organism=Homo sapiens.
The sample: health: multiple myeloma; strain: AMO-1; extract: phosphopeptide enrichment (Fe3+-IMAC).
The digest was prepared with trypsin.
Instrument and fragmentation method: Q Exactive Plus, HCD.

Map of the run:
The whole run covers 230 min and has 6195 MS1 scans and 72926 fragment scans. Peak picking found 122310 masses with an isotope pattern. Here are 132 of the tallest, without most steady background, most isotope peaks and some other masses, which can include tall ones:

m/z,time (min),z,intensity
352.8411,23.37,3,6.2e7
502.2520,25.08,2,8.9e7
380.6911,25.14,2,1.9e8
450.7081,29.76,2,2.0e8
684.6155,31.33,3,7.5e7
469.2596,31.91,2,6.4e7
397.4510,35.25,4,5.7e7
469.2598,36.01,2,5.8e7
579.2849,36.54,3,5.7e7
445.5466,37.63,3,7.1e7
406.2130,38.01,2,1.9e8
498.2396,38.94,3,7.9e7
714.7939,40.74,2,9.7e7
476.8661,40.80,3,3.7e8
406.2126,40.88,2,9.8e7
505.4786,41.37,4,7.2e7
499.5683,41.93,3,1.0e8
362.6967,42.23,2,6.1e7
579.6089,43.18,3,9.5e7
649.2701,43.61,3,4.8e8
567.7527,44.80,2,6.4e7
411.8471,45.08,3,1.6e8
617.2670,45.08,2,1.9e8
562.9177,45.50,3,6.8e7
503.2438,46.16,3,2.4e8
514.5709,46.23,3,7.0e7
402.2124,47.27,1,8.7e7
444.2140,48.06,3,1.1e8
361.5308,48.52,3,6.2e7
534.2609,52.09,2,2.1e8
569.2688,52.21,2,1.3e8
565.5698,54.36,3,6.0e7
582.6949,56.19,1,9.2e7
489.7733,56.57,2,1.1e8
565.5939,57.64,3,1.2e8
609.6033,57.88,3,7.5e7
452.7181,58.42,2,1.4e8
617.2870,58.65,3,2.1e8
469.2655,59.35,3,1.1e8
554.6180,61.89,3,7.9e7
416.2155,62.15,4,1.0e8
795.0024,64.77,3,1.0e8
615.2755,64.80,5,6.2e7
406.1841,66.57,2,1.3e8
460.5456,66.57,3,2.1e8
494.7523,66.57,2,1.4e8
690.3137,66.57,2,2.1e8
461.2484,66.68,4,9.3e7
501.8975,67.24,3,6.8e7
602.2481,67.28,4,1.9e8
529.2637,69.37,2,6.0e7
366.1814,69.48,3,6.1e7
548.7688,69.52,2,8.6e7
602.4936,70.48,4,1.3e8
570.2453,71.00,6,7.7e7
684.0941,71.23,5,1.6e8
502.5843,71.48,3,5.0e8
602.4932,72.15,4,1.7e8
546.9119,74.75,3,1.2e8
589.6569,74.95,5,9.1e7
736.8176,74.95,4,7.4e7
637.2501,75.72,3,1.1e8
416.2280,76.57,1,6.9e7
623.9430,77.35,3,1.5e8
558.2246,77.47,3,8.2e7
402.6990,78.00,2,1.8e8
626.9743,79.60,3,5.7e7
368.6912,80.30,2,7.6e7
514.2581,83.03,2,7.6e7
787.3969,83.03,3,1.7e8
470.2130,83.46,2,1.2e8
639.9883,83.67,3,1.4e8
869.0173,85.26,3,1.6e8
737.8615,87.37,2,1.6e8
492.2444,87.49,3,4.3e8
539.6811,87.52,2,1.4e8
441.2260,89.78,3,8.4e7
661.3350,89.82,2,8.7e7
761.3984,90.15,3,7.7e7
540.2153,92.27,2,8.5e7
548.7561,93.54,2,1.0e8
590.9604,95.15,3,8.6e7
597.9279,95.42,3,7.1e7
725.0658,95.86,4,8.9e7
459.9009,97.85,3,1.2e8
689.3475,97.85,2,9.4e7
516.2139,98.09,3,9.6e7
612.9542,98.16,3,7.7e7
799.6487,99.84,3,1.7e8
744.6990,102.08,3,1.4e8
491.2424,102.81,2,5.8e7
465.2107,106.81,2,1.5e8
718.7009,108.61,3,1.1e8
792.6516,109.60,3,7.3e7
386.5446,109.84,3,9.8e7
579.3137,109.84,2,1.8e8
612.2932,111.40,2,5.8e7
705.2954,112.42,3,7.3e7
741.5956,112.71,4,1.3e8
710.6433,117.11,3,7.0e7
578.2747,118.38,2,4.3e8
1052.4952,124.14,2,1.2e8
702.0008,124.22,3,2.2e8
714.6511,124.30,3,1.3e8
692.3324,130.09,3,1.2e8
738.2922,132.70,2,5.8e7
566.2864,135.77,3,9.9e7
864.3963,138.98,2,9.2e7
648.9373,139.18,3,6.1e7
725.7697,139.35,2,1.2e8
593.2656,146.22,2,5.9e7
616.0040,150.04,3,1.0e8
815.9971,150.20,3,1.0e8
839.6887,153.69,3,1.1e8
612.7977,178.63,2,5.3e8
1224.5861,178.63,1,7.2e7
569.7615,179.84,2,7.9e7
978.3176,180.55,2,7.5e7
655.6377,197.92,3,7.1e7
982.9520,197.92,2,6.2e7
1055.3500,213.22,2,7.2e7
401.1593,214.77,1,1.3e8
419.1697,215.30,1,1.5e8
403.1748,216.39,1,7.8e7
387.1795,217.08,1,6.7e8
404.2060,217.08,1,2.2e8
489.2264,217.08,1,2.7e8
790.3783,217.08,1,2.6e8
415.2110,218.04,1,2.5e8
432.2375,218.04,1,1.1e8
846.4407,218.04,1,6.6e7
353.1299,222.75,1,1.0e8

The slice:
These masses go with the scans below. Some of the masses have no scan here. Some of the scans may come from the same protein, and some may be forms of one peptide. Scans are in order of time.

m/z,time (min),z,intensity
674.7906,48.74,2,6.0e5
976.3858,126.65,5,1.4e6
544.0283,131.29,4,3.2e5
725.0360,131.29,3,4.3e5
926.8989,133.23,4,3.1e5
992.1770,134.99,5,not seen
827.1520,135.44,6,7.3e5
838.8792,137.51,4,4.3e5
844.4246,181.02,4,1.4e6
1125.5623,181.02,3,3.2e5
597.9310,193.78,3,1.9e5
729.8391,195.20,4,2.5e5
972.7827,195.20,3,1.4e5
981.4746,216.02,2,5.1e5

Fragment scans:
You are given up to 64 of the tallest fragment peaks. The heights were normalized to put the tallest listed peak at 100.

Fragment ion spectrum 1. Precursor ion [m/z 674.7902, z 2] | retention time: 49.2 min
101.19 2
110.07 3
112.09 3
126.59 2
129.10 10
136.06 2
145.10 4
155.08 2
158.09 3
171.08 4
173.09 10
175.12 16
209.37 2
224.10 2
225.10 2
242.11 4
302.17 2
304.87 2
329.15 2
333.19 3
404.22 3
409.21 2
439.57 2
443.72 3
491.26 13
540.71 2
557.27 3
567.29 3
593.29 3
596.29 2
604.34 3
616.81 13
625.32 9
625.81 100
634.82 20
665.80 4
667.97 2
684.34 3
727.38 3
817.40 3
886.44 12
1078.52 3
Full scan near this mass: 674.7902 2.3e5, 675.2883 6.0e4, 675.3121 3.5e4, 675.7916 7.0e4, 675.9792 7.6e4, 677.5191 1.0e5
Match: ATSSSS[Phospho]GSLSATGR
Probability correct: 0.70
Other possibilities: ATSSSSGS[Phospho]LSATGR (prob. 0.10); ATSSS[Phospho]SGSLSATGR (prob. 0.05); ATS[Phospho]SSSGSLSATGR (prob. 0.05)
The peaks do not settle the modification site.
From: Lamin-B2 (LMNB2, Q03252)
Marked peaks, taking the likeliest candidate:
y1: 175.12
y5: 491.26
b2: 173.09
a2: 145.10
b3-H2O: 242.11
y6: 604.34
Imm-R-NH3: 112.09
y12-H3PO4: 1078.52
y3: 333.19
y1-NH3: 158.09
y4: 404.22
b2-H2O: 155.08
b4-H2O: 329.15
y9-H3PO4^2: 409.21

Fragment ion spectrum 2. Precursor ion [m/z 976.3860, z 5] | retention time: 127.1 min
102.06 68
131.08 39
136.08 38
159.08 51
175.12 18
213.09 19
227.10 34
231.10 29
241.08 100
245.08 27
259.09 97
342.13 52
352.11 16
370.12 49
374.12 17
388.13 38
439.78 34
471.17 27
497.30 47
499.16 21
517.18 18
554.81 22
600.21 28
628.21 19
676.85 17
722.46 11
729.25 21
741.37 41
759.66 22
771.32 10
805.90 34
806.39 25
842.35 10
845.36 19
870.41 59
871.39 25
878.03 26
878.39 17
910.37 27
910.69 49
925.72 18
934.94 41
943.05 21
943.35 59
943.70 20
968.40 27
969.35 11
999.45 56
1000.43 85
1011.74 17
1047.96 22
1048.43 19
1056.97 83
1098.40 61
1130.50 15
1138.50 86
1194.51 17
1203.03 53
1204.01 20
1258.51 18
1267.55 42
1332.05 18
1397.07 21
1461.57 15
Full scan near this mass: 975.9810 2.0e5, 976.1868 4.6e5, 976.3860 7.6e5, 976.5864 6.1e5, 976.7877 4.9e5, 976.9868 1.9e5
Match: SAAGS[Phospho]EKEEEPEDEEEEEEEEEYDEEEEEEDDDRPPKKPR selected as M+2
Probability correct: 0.90
From: Transcription elongation factor SPT5 (SUPT5H, O00267)
Marked peaks:
int(EE-H2O): 241.08
int(EE): 259.09
y18^2: 1138.50
b10-H3PO4: 1000.43
y17^2: 1056.97
Imm-E: 102.06
b10: 1098.40
y14^2: 870.41
y16^2: 999.45
y19^2: 1203.03
int(PED): 342.13
b2: 159.08
int(EEE-H2O): 370.12
y8^2: 497.30
y20^2: 1267.55
y15^2: 934.94
y12^2: 741.37
a2: 131.08
Imm-Y: 136.08
int(EEE): 388.13
y13^2: 805.90
int(EP): 227.10
y7^2: 439.78
int(EE-CO): 231.10
int(PEDEE): 600.21
int(ED): 245.08
int(EPED): 471.17
b9-H3PO4: 871.39
y9^2: 554.81
y17-H2O^2: 1047.96
int(PEDEEE): 729.25
y20^3: 845.36
y21^2: 1332.05
int(EEEE): 517.18
y1: 175.12
y11^2: 676.85
int(EDE): 374.12
y19-NH3^2: 1194.51
y6: 722.46
b9: 969.35

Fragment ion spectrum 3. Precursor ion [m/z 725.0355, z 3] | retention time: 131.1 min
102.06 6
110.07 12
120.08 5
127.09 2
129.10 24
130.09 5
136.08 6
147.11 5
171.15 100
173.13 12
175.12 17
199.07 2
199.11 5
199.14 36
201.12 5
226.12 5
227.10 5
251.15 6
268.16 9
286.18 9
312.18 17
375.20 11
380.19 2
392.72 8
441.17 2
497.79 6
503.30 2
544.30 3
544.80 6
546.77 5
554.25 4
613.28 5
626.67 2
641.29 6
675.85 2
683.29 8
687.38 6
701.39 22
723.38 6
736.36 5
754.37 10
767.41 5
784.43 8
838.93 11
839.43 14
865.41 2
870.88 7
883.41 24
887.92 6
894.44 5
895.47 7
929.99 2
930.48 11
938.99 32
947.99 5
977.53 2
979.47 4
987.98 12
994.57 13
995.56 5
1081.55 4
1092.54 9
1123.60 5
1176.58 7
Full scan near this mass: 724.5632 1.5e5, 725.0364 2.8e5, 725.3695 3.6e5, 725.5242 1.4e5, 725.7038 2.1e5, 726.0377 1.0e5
Match: VVSISSEHLEPIT[Phospho]PTKNNK
Probability correct: 0.99
From: Transcription elongation factor SPT5 (SUPT5H, O00267)
Marked peaks:
a2: 171.15
b2: 199.14
y17-H3PO4^2: 938.99
y1-H2O: 129.10
y6: 701.39
b8: 839.43
y9-H3PO4: 994.57
int(SI-CO): 173.13
y17^2: 987.98
Imm-H: 110.07
y3: 375.20
y15-H3PO4^2: 838.93
y9: 1092.54
b3: 286.18
b3-H2O: 268.16
y7-H3PO4^2: 392.72
y7-H3PO4: 784.43
y16-H3PO4^2: 895.47
y15^2: 887.92
y9-H3PO4^2: 497.79
y12-H3PO4^2: 687.38
Imm-E: 102.06
int(HL): 251.15
y1: 147.11
y1-NH3: 130.09
y10-H3PO4: 1123.60
y9^2: 546.77
int(EP): 227.10
int(SI): 201.12
y12^2: 736.36
int(PT): 199.11
b10: 1081.55
y17-NH3^2: 979.47
int(EHL): 380.19
y4: 503.30
int(SSEH): 441.17

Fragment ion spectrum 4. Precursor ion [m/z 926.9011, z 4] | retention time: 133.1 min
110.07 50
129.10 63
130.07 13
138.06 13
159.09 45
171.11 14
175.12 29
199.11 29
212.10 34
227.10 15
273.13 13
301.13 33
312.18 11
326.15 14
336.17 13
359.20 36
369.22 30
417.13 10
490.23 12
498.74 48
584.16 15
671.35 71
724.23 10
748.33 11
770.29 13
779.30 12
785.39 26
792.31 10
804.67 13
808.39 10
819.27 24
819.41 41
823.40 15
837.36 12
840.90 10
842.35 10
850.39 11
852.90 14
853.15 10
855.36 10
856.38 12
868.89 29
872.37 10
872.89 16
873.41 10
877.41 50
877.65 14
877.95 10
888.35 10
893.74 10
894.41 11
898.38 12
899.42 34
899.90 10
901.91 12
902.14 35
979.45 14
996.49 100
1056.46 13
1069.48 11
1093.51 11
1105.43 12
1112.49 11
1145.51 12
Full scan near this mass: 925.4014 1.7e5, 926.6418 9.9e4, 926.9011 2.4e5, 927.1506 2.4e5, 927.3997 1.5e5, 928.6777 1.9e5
Match: TPHYGSQT[Phospho]PLHDGSRTPAQS[Phospho]GAWDPNNPNTPSR selected as M+1
Probability correct: 0.25
Other possibilities: TPHYGSQT[Phospho]PLHDGSRT[Phospho]PAQSGAWDPNNPNTPSR selected as M+1 (prob. 0.20); TPHYGSQT[Phospho]PLHDGS[Phospho]RTPAQSGAWDPNNPNTPSR selected as M+1 (prob. 0.10); TPHYGS[Phospho]QT[Phospho]PLHDGSRTPAQSGAWDPNNPNTPSR selected as M+1 (prob. 0.05); something else (prob. 0.40)
The peaks do not settle the modification site.
From: Transcription elongation factor SPT5 (SUPT5H, O00267), if the peptide is right
Marked peaks, taking the likeliest candidate:
y9: 996.49
y6: 671.35
Imm-H: 110.07
y9^2: 498.74
Imm-W: 159.09
y3: 359.20
precursor-H3PO4^4: 902.14
int(PN): 212.10
y8: 899.42
int(HY): 301.13
y1: 175.12
b2: 199.11
y7: 785.39
int(PNN): 326.15
a2: 171.11
y9-NH3: 979.45
b19^2: 1056.46
int(HY-CO): 273.13
b3: 336.17
y9-NH3^2: 490.23
y21^2: 1145.51
y10-H2O: 1093.51

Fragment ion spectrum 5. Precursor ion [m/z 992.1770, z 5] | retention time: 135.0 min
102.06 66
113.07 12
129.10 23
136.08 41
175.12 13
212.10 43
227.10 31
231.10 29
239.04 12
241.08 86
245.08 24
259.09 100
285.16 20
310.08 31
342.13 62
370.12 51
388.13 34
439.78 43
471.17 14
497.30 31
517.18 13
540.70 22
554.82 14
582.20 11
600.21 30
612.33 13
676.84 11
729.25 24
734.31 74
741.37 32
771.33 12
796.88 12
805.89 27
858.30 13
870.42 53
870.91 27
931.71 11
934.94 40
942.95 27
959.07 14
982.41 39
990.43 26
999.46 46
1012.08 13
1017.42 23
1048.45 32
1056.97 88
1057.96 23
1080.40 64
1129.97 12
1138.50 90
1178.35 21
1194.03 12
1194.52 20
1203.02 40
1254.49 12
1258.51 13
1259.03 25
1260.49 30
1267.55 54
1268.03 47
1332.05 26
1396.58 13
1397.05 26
Match: S[Phospho]AAGS[Phospho]EKEEEPEDEEEEEEEEEYDEEEEEEDDDRPPKKPR selected as M+1
Probability correct: 0.99
From: Transcription elongation factor SPT5 (SUPT5H, O00267)
Marked peaks:
int(EE): 259.09
y18^2: 1138.50
y17^2: 1056.97
int(EE-H2O): 241.08
Imm-E: 102.06
b10-H3PO4: 1080.40
int(PED): 342.13
y20^2: 1267.55
y14^2: 870.42
int(EEE-H2O): 370.12
y16^2: 999.46
y7^2: 439.78
b3-H3PO4: 212.10
Imm-Y: 136.08
y15^2: 934.94
y19^2: 1203.02
int(EEE): 388.13
y12^2: 741.37
y17-NH3^2: 1048.45
y8^2: 497.30
b3: 310.08
int(EP): 227.10
int(PEDEE): 600.21
int(EE-CO): 231.10
y13^2: 805.89
y21^2: 1332.05
y16-H2O^2: 990.43
y20-NH3^2: 1259.03
int(PEDEEE): 729.25
int(ED): 245.08
y24^3: 1017.42
b10-H3PO4^2: 540.70
b10: 1178.35
y19-NH3^2: 1194.52
int(EPED): 471.17
y9^2: 554.82
int(EEEE): 517.18
y22^2: 1396.58
y10^2: 612.33
y1: 175.12
b2: 239.04
y13-H2O^2: 796.88
y18-NH3^2: 1129.97
y19-H2O^2: 1194.03
y11^2: 676.84

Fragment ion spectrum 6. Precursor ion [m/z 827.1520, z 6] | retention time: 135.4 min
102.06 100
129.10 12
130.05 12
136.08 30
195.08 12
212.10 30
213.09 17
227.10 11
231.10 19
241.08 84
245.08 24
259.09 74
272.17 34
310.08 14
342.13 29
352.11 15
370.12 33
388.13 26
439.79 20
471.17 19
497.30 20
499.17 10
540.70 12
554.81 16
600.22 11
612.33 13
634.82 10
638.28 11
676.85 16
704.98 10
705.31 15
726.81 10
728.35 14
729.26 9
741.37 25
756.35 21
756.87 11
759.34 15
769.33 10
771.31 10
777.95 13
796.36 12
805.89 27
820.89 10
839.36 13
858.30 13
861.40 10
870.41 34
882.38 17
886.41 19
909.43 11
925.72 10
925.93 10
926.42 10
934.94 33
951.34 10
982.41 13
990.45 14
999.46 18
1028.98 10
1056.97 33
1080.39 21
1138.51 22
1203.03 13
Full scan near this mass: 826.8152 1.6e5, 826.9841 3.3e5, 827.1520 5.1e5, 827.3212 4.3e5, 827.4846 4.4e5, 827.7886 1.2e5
Match: S[Phospho]AAGS[Phospho]EKEEEPEDEEEEEEEEEYDEEEEEEDDDRPPKKPR selected as M+2
Probability correct: 0.90
From: Transcription elongation factor SPT5 (SUPT5H, O00267)
Marked peaks:
Imm-E: 102.06
y2: 272.17
y14^2: 870.41
y17^2: 1056.97
y15^2: 934.94
int(EEE-H2O): 370.12
b3-H3PO4: 212.10
Imm-Y: 136.08
int(PED): 342.13
y13^2: 805.89
int(EEE): 388.13
y12^2: 741.37
y18^2: 1138.51
b10-H3PO4: 1080.39
y7^2: 439.79
y8^2: 497.30
int(EPED): 471.17
y16^2: 999.46
y11^2: 676.85
y9^2: 554.81
y17^3 isotope: 705.31
y18^3: 759.34
y16-H2O^2: 990.45
b3: 310.08
y10^2: 612.33
y19^2: 1203.03
b10-H3PO4^2: 540.70
int(PEDEE): 600.22
b9-H3PO4: 951.34
y15-NH3^2: 926.42
y14-H2O^2: 861.40
y17^3: 704.98
y15-H2O^2: 925.93
int(PEDEEE): 729.26

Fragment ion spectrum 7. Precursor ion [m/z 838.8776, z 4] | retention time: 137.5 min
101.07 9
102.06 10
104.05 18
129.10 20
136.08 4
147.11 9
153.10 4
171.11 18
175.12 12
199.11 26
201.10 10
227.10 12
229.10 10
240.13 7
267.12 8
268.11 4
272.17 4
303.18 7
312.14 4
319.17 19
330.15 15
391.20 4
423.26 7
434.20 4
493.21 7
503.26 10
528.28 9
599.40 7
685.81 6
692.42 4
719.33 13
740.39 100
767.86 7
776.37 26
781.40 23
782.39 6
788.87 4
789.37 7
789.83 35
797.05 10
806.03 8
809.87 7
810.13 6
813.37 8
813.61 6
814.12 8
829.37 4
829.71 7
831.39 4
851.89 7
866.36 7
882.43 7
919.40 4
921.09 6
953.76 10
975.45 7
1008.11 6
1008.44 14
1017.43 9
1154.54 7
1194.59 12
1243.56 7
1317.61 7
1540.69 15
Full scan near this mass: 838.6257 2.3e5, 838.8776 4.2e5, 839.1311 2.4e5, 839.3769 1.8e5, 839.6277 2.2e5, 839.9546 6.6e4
Match: TPMYGSQTPLQDGSRT[Phospho]PHYGSQTPLHDGSR selected as M+1
Probability correct: 0.50
Other possibilities: TPMYGSQTPLQDGS[Phospho]RTPHYGSQTPLHDGSR selected as M+1 (prob. 0.35); something else (prob. 0.15)
The peaks do not settle the modification site.
From: Transcription elongation factor SPT5 (SUPT5H, O00267)
Marked peaks, taking the likeliest candidate:
b2: 199.11
y14^2: 776.37
y7: 781.40
y3: 319.17
Imm-M: 104.05
a2: 171.11
b3: 330.15
y18-NH3^2: 1008.44
y13-NH3^2: 719.33
y1: 175.12
y22-H3PO4^2: 1194.59
y26^3: 953.76
int(PM-CO): 201.10
int(PM): 229.10
Imm-Q: 101.07
y29^4: 813.37
precursor-H3PO4^4: 814.12
y12: 1317.61
y22^3 isotope: 829.71
y11: 1154.54
y14-NH3^2: 767.86
y8: 882.43
b16-H3PO4^2: 851.89
y22^2: 1243.56
b8: 866.36
b4: 493.21
y29^4 isotope: 813.61
y27^3: 1008.11
b3-H2O: 312.14
y22^3: 829.37
y7^2: 391.20
Imm-Y: 136.08
y4: 434.20

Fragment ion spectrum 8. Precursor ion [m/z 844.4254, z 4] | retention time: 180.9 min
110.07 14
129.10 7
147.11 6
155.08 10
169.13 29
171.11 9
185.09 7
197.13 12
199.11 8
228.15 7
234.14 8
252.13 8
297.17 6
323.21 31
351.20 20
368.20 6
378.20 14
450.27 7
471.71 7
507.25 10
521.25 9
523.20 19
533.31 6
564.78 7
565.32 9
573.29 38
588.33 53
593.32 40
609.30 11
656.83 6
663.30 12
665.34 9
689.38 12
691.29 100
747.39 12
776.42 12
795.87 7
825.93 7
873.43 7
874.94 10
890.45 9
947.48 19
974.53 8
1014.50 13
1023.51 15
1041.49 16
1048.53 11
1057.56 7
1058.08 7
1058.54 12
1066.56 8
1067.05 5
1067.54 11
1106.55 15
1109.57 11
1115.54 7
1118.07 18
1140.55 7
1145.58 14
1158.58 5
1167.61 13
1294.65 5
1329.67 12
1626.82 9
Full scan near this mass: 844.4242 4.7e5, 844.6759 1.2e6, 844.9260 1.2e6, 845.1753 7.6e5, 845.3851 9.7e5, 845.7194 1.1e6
Match: RAS[Phospho]AGPAPGPVVTAEGLHPSLPSPTGNSTPLGSSK
Probability correct: 0.99
From: TBC1 domain family member 10B (TBC1D10B, Q4KMP7)
Marked peaks:
b7: 691.29
y6: 588.33
b7-H3PO4: 593.32
y12^2: 573.29
int(PV-CO): 169.13
int(PGPV): 351.20
b5: 523.20
y10: 947.48
y23^2: 1118.07
b11: 1041.49
b23-H2O^2: 1106.55
b21^2: 1023.51
Imm-H: 110.07
y12: 1145.58
y4: 378.20
b21-H2O^2: 1014.50
y24^2: 1167.61
a7: 663.30
y7: 689.38
y8: 776.42
int(PV): 197.13
y22-H2O^2: 1058.54
y14: 1329.67
b9-H3PO4: 747.39
y11: 1048.53
y22^2: 1067.54
b18^2: 874.94
int(GP): 155.08
int(GL): 171.11
y9: 890.45
y17: 1626.82
b11^2: 521.25
y14^2: 665.34
int(PGP): 252.13
int(PT): 199.11
b21-H3PO4^2: 974.53
b23-H3PO4^2: 1066.56
y2: 234.14
int(PGPVV): 450.27
y1-H2O: 129.10
y9-NH3: 873.43
b2: 228.15
b23^2: 1115.54
b10^2: 471.71
int(PS): 185.09
b12: 1140.55
y12-NH3^2: 564.78
b18-H3PO4^2: 825.93
b3-H3PO4: 297.17
b14^2: 656.83
y1: 147.11
b4-H3PO4: 368.20

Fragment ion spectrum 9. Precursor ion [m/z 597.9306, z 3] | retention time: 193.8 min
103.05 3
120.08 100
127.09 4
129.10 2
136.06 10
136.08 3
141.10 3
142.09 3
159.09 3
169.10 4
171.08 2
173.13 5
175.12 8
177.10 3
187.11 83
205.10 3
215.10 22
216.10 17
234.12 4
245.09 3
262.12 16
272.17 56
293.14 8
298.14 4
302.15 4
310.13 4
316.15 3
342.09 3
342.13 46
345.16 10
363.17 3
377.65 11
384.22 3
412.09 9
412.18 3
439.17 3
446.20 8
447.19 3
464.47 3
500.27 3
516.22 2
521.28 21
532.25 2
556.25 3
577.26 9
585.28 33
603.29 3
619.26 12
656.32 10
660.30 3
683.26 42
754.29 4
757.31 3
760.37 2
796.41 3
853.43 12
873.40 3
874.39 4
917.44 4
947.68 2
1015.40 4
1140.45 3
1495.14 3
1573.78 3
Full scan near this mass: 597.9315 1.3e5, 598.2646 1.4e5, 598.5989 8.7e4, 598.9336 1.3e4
Match: DVTNFTVGGFAPM[Oxidation]S[Phospho]PR
Probability correct: 0.99
From: Transcription elongation factor SPT5 (SUPT5H, O00267)
Marked peaks:
Imm-F: 120.08
a2: 187.11
y2: 272.17
y5^2: 342.13
y5: 683.26
y5-H3PO4: 585.28
b2: 215.10
int(TN): 216.10
int(NF): 262.12
y5-CH4SO: 619.26
y6^2: 377.65
y6-H3PO4: 656.32
int(TNF-H2O): 345.16
int(PM[Oxidation]S[Phospho]): 412.09
b5: 577.26
y5-H3PO4^2: 293.14
y1: 175.12
int(AP): 169.10
y6: 754.29
b9-NH3: 874.39
int(NF-CO): 234.12
y5-CH4SO^2: 310.13
b3-H2O: 298.14
y9-H3PO4: 917.44
y9: 1015.40
int(GF): 205.10
b3: 316.15
int(TNF): 363.17
b6-H2O: 660.30
int(PM[Oxidation]): 245.09
int(GF-CO): 177.10
y3: 439.17
int(AP-CO): 141.10
b4-H2O: 412.18

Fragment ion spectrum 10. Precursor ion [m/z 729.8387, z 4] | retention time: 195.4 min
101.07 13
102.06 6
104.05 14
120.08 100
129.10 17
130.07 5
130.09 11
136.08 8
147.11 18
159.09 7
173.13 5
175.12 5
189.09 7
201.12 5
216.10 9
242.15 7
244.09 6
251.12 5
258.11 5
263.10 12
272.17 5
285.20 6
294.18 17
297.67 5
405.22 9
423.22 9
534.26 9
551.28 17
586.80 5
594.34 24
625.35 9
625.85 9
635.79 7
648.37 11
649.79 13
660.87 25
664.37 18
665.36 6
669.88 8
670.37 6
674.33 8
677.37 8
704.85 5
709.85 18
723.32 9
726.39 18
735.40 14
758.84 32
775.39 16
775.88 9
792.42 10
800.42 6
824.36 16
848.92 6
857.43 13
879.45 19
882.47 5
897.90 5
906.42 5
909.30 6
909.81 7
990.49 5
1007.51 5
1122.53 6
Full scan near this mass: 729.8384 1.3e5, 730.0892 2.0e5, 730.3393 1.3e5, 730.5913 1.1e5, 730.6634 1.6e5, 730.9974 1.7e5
Match: KRPQRAT[Phospho]S[Phospho]NVFAMFDQSQIQEFK
Probability correct: 0.99
From: Myosin regulatory light polypeptide 9 (MYL9, P24844) (or a close relative)
Marked peaks:
Imm-F: 120.08
b12^2: 758.84
y7: 879.45
y5: 664.37
b12-H3PO4^2: 709.85
y1: 147.11
y4: 551.28
y1-H2O: 129.10
y2: 294.18
y6-NH3: 775.39
b13^2: 824.36
Imm-M: 104.05
Imm-Q: 101.07
b10^2: 649.79
int(FD): 263.10
y1-NH3: 130.09
y6: 792.42
int(QS): 216.10
y3: 423.22
b11^2: 723.32
y4-NH3: 534.26
y3-H2O: 405.22
b11-H3PO4^2: 674.33
int(QI): 242.15
b2: 285.20
int(DQ): 244.09
Imm-E: 102.06
b14-H3PO4^2: 848.92
y9: 1122.53
y8-NH3: 990.49
int(QE): 258.11
y8: 1007.51
b15-H3PO4^2: 906.42
b14^2: 897.90

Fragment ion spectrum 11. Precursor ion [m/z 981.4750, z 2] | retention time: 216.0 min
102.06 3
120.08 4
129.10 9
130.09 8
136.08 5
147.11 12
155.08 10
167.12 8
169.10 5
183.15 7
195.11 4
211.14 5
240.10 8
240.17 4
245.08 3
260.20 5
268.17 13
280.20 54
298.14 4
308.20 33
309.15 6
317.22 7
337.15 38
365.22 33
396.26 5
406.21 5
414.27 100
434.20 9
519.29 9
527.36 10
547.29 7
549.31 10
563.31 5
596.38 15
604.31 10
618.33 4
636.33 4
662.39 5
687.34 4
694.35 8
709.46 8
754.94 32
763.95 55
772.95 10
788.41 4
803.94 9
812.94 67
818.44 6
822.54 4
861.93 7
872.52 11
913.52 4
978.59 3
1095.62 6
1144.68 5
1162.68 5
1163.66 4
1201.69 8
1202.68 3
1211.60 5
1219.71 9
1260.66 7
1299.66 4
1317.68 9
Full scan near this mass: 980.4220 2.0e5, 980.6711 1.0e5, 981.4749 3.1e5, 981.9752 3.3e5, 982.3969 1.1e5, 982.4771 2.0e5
Match: [Gln->pyro-Glu]-QQPPLGPS[Phospho]SSLLS[Phospho]LPGLK
Probability correct: 0.40
Other possibilities: [Gln->pyro-Glu]-QQPPLGPSSS[Phospho]LLS[Phospho]LPGLK (prob. 0.30); [Gln->pyro-Glu]-QQPPLGPSS[Phospho]SLLS[Phospho]LPGLK (prob. 0.30)
The peaks do not settle the modification site.
From: TBC1 domain family member 10B (TBC1D10B, Q4KMP7)
Marked peaks, taking the likeliest candidate:
y4: 414.27
y16-H3PO4^2: 812.94
b3: 337.15
int(PPLG): 365.22
int(PPL): 308.20
y6-H3PO4: 596.38
int(PLG): 268.17
y1: 147.11
b6: 604.31
y5: 527.36
int(GP): 155.08
b4: 434.20
a5: 519.29
y13-H3PO4: 1317.68
y1-H2O: 129.10
b2: 240.10
y6: 694.35
y7-H3PO4: 709.46
int(PP-CO): 167.12
y1-NH3: 130.09
b5: 547.29
y3: 317.22
y16^2: 861.93
int(PL-CO): 183.15
y12-H3PO4: 1260.66
a3: 309.15
int(PL): 211.14
y2: 260.20
a4: 406.21
y4-H2O: 396.26
int(PP): 195.11
y8-H3PO4: 822.54

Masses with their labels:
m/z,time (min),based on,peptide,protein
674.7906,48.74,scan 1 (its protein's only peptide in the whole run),ATSSSS[Phospho]GSLSATGR (site uncertain),LMNB2 (rests on one peptide)
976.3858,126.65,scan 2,SAAGS[Phospho]EKEEEPEDEEEEEEEEEYDEEEEEEDDDRPPKKPR selected as M+2,SUPT5H
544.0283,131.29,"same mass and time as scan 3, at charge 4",VVSISSEHLEPIT[Phospho]PTKNNK,SUPT5H
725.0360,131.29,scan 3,VVSISSEHLEPIT[Phospho]PTKNNK,SUPT5H
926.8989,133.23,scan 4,TPHYGSQT[Phospho]PLHDGSRTPAQS[Phospho]GAWDPNNPNTPSR selected as M+1 (only a guess),"SUPT5H, if the peptide is right"
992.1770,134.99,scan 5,S[Phospho]AAGS[Phospho]EKEEEPEDEEEEEEEEEYDEEEEEEDDDRPPKKPR selected as M+1,SUPT5H
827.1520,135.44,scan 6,S[Phospho]AAGS[Phospho]EKEEEPEDEEEEEEEEEYDEEEEEEDDDRPPKKPR selected as M+2,SUPT5H
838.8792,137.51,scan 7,TPMYGSQTPLQDGSRT[Phospho]PHYGSQTPLHDGSR selected as M+1 (site uncertain),SUPT5H
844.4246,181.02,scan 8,RAS[Phospho]AGPAPGPVVTAEGLHPSLPSPTGNSTPLGSSK,TBC1D10B
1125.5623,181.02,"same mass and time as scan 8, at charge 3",RAS[Phospho]AGPAPGPVVTAEGLHPSLPSPTGNSTPLGSSK,TBC1D10B
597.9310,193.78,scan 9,DVTNFTVGGFAPM[Oxidation]S[Phospho]PR,SUPT5H
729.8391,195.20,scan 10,KRPQRAT[Phospho]S[Phospho]NVFAMFDQSQIQEFK,MYL9 (or a close relative)
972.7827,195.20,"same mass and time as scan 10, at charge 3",KRPQRAT[Phospho]S[Phospho]NVFAMFDQSQIQEFK,MYL9 (or a close relative)
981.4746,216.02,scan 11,[Gln->pyro-Glu]-QQPPLGPS[Phospho]SSLLS[Phospho]LPGLK (site uncertain),TBC1D10B

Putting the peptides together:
- Scans 2, 3, 5, 6, 7 and 9: 4 peptides of Transcription elongation factor SPT5 (SUPT5H, O00267). These scans cover residues 32-71, 653-668, 784-813 and 1022-1040 of its 1087 residues. Scan 4 may belong here too.
- Scans 8 and 11: 2 peptides of TBC1 domain family member 10B (TBC1D10B, Q4KMP7). These scans cover residues 649-666 and 685-719 of its 808 residues.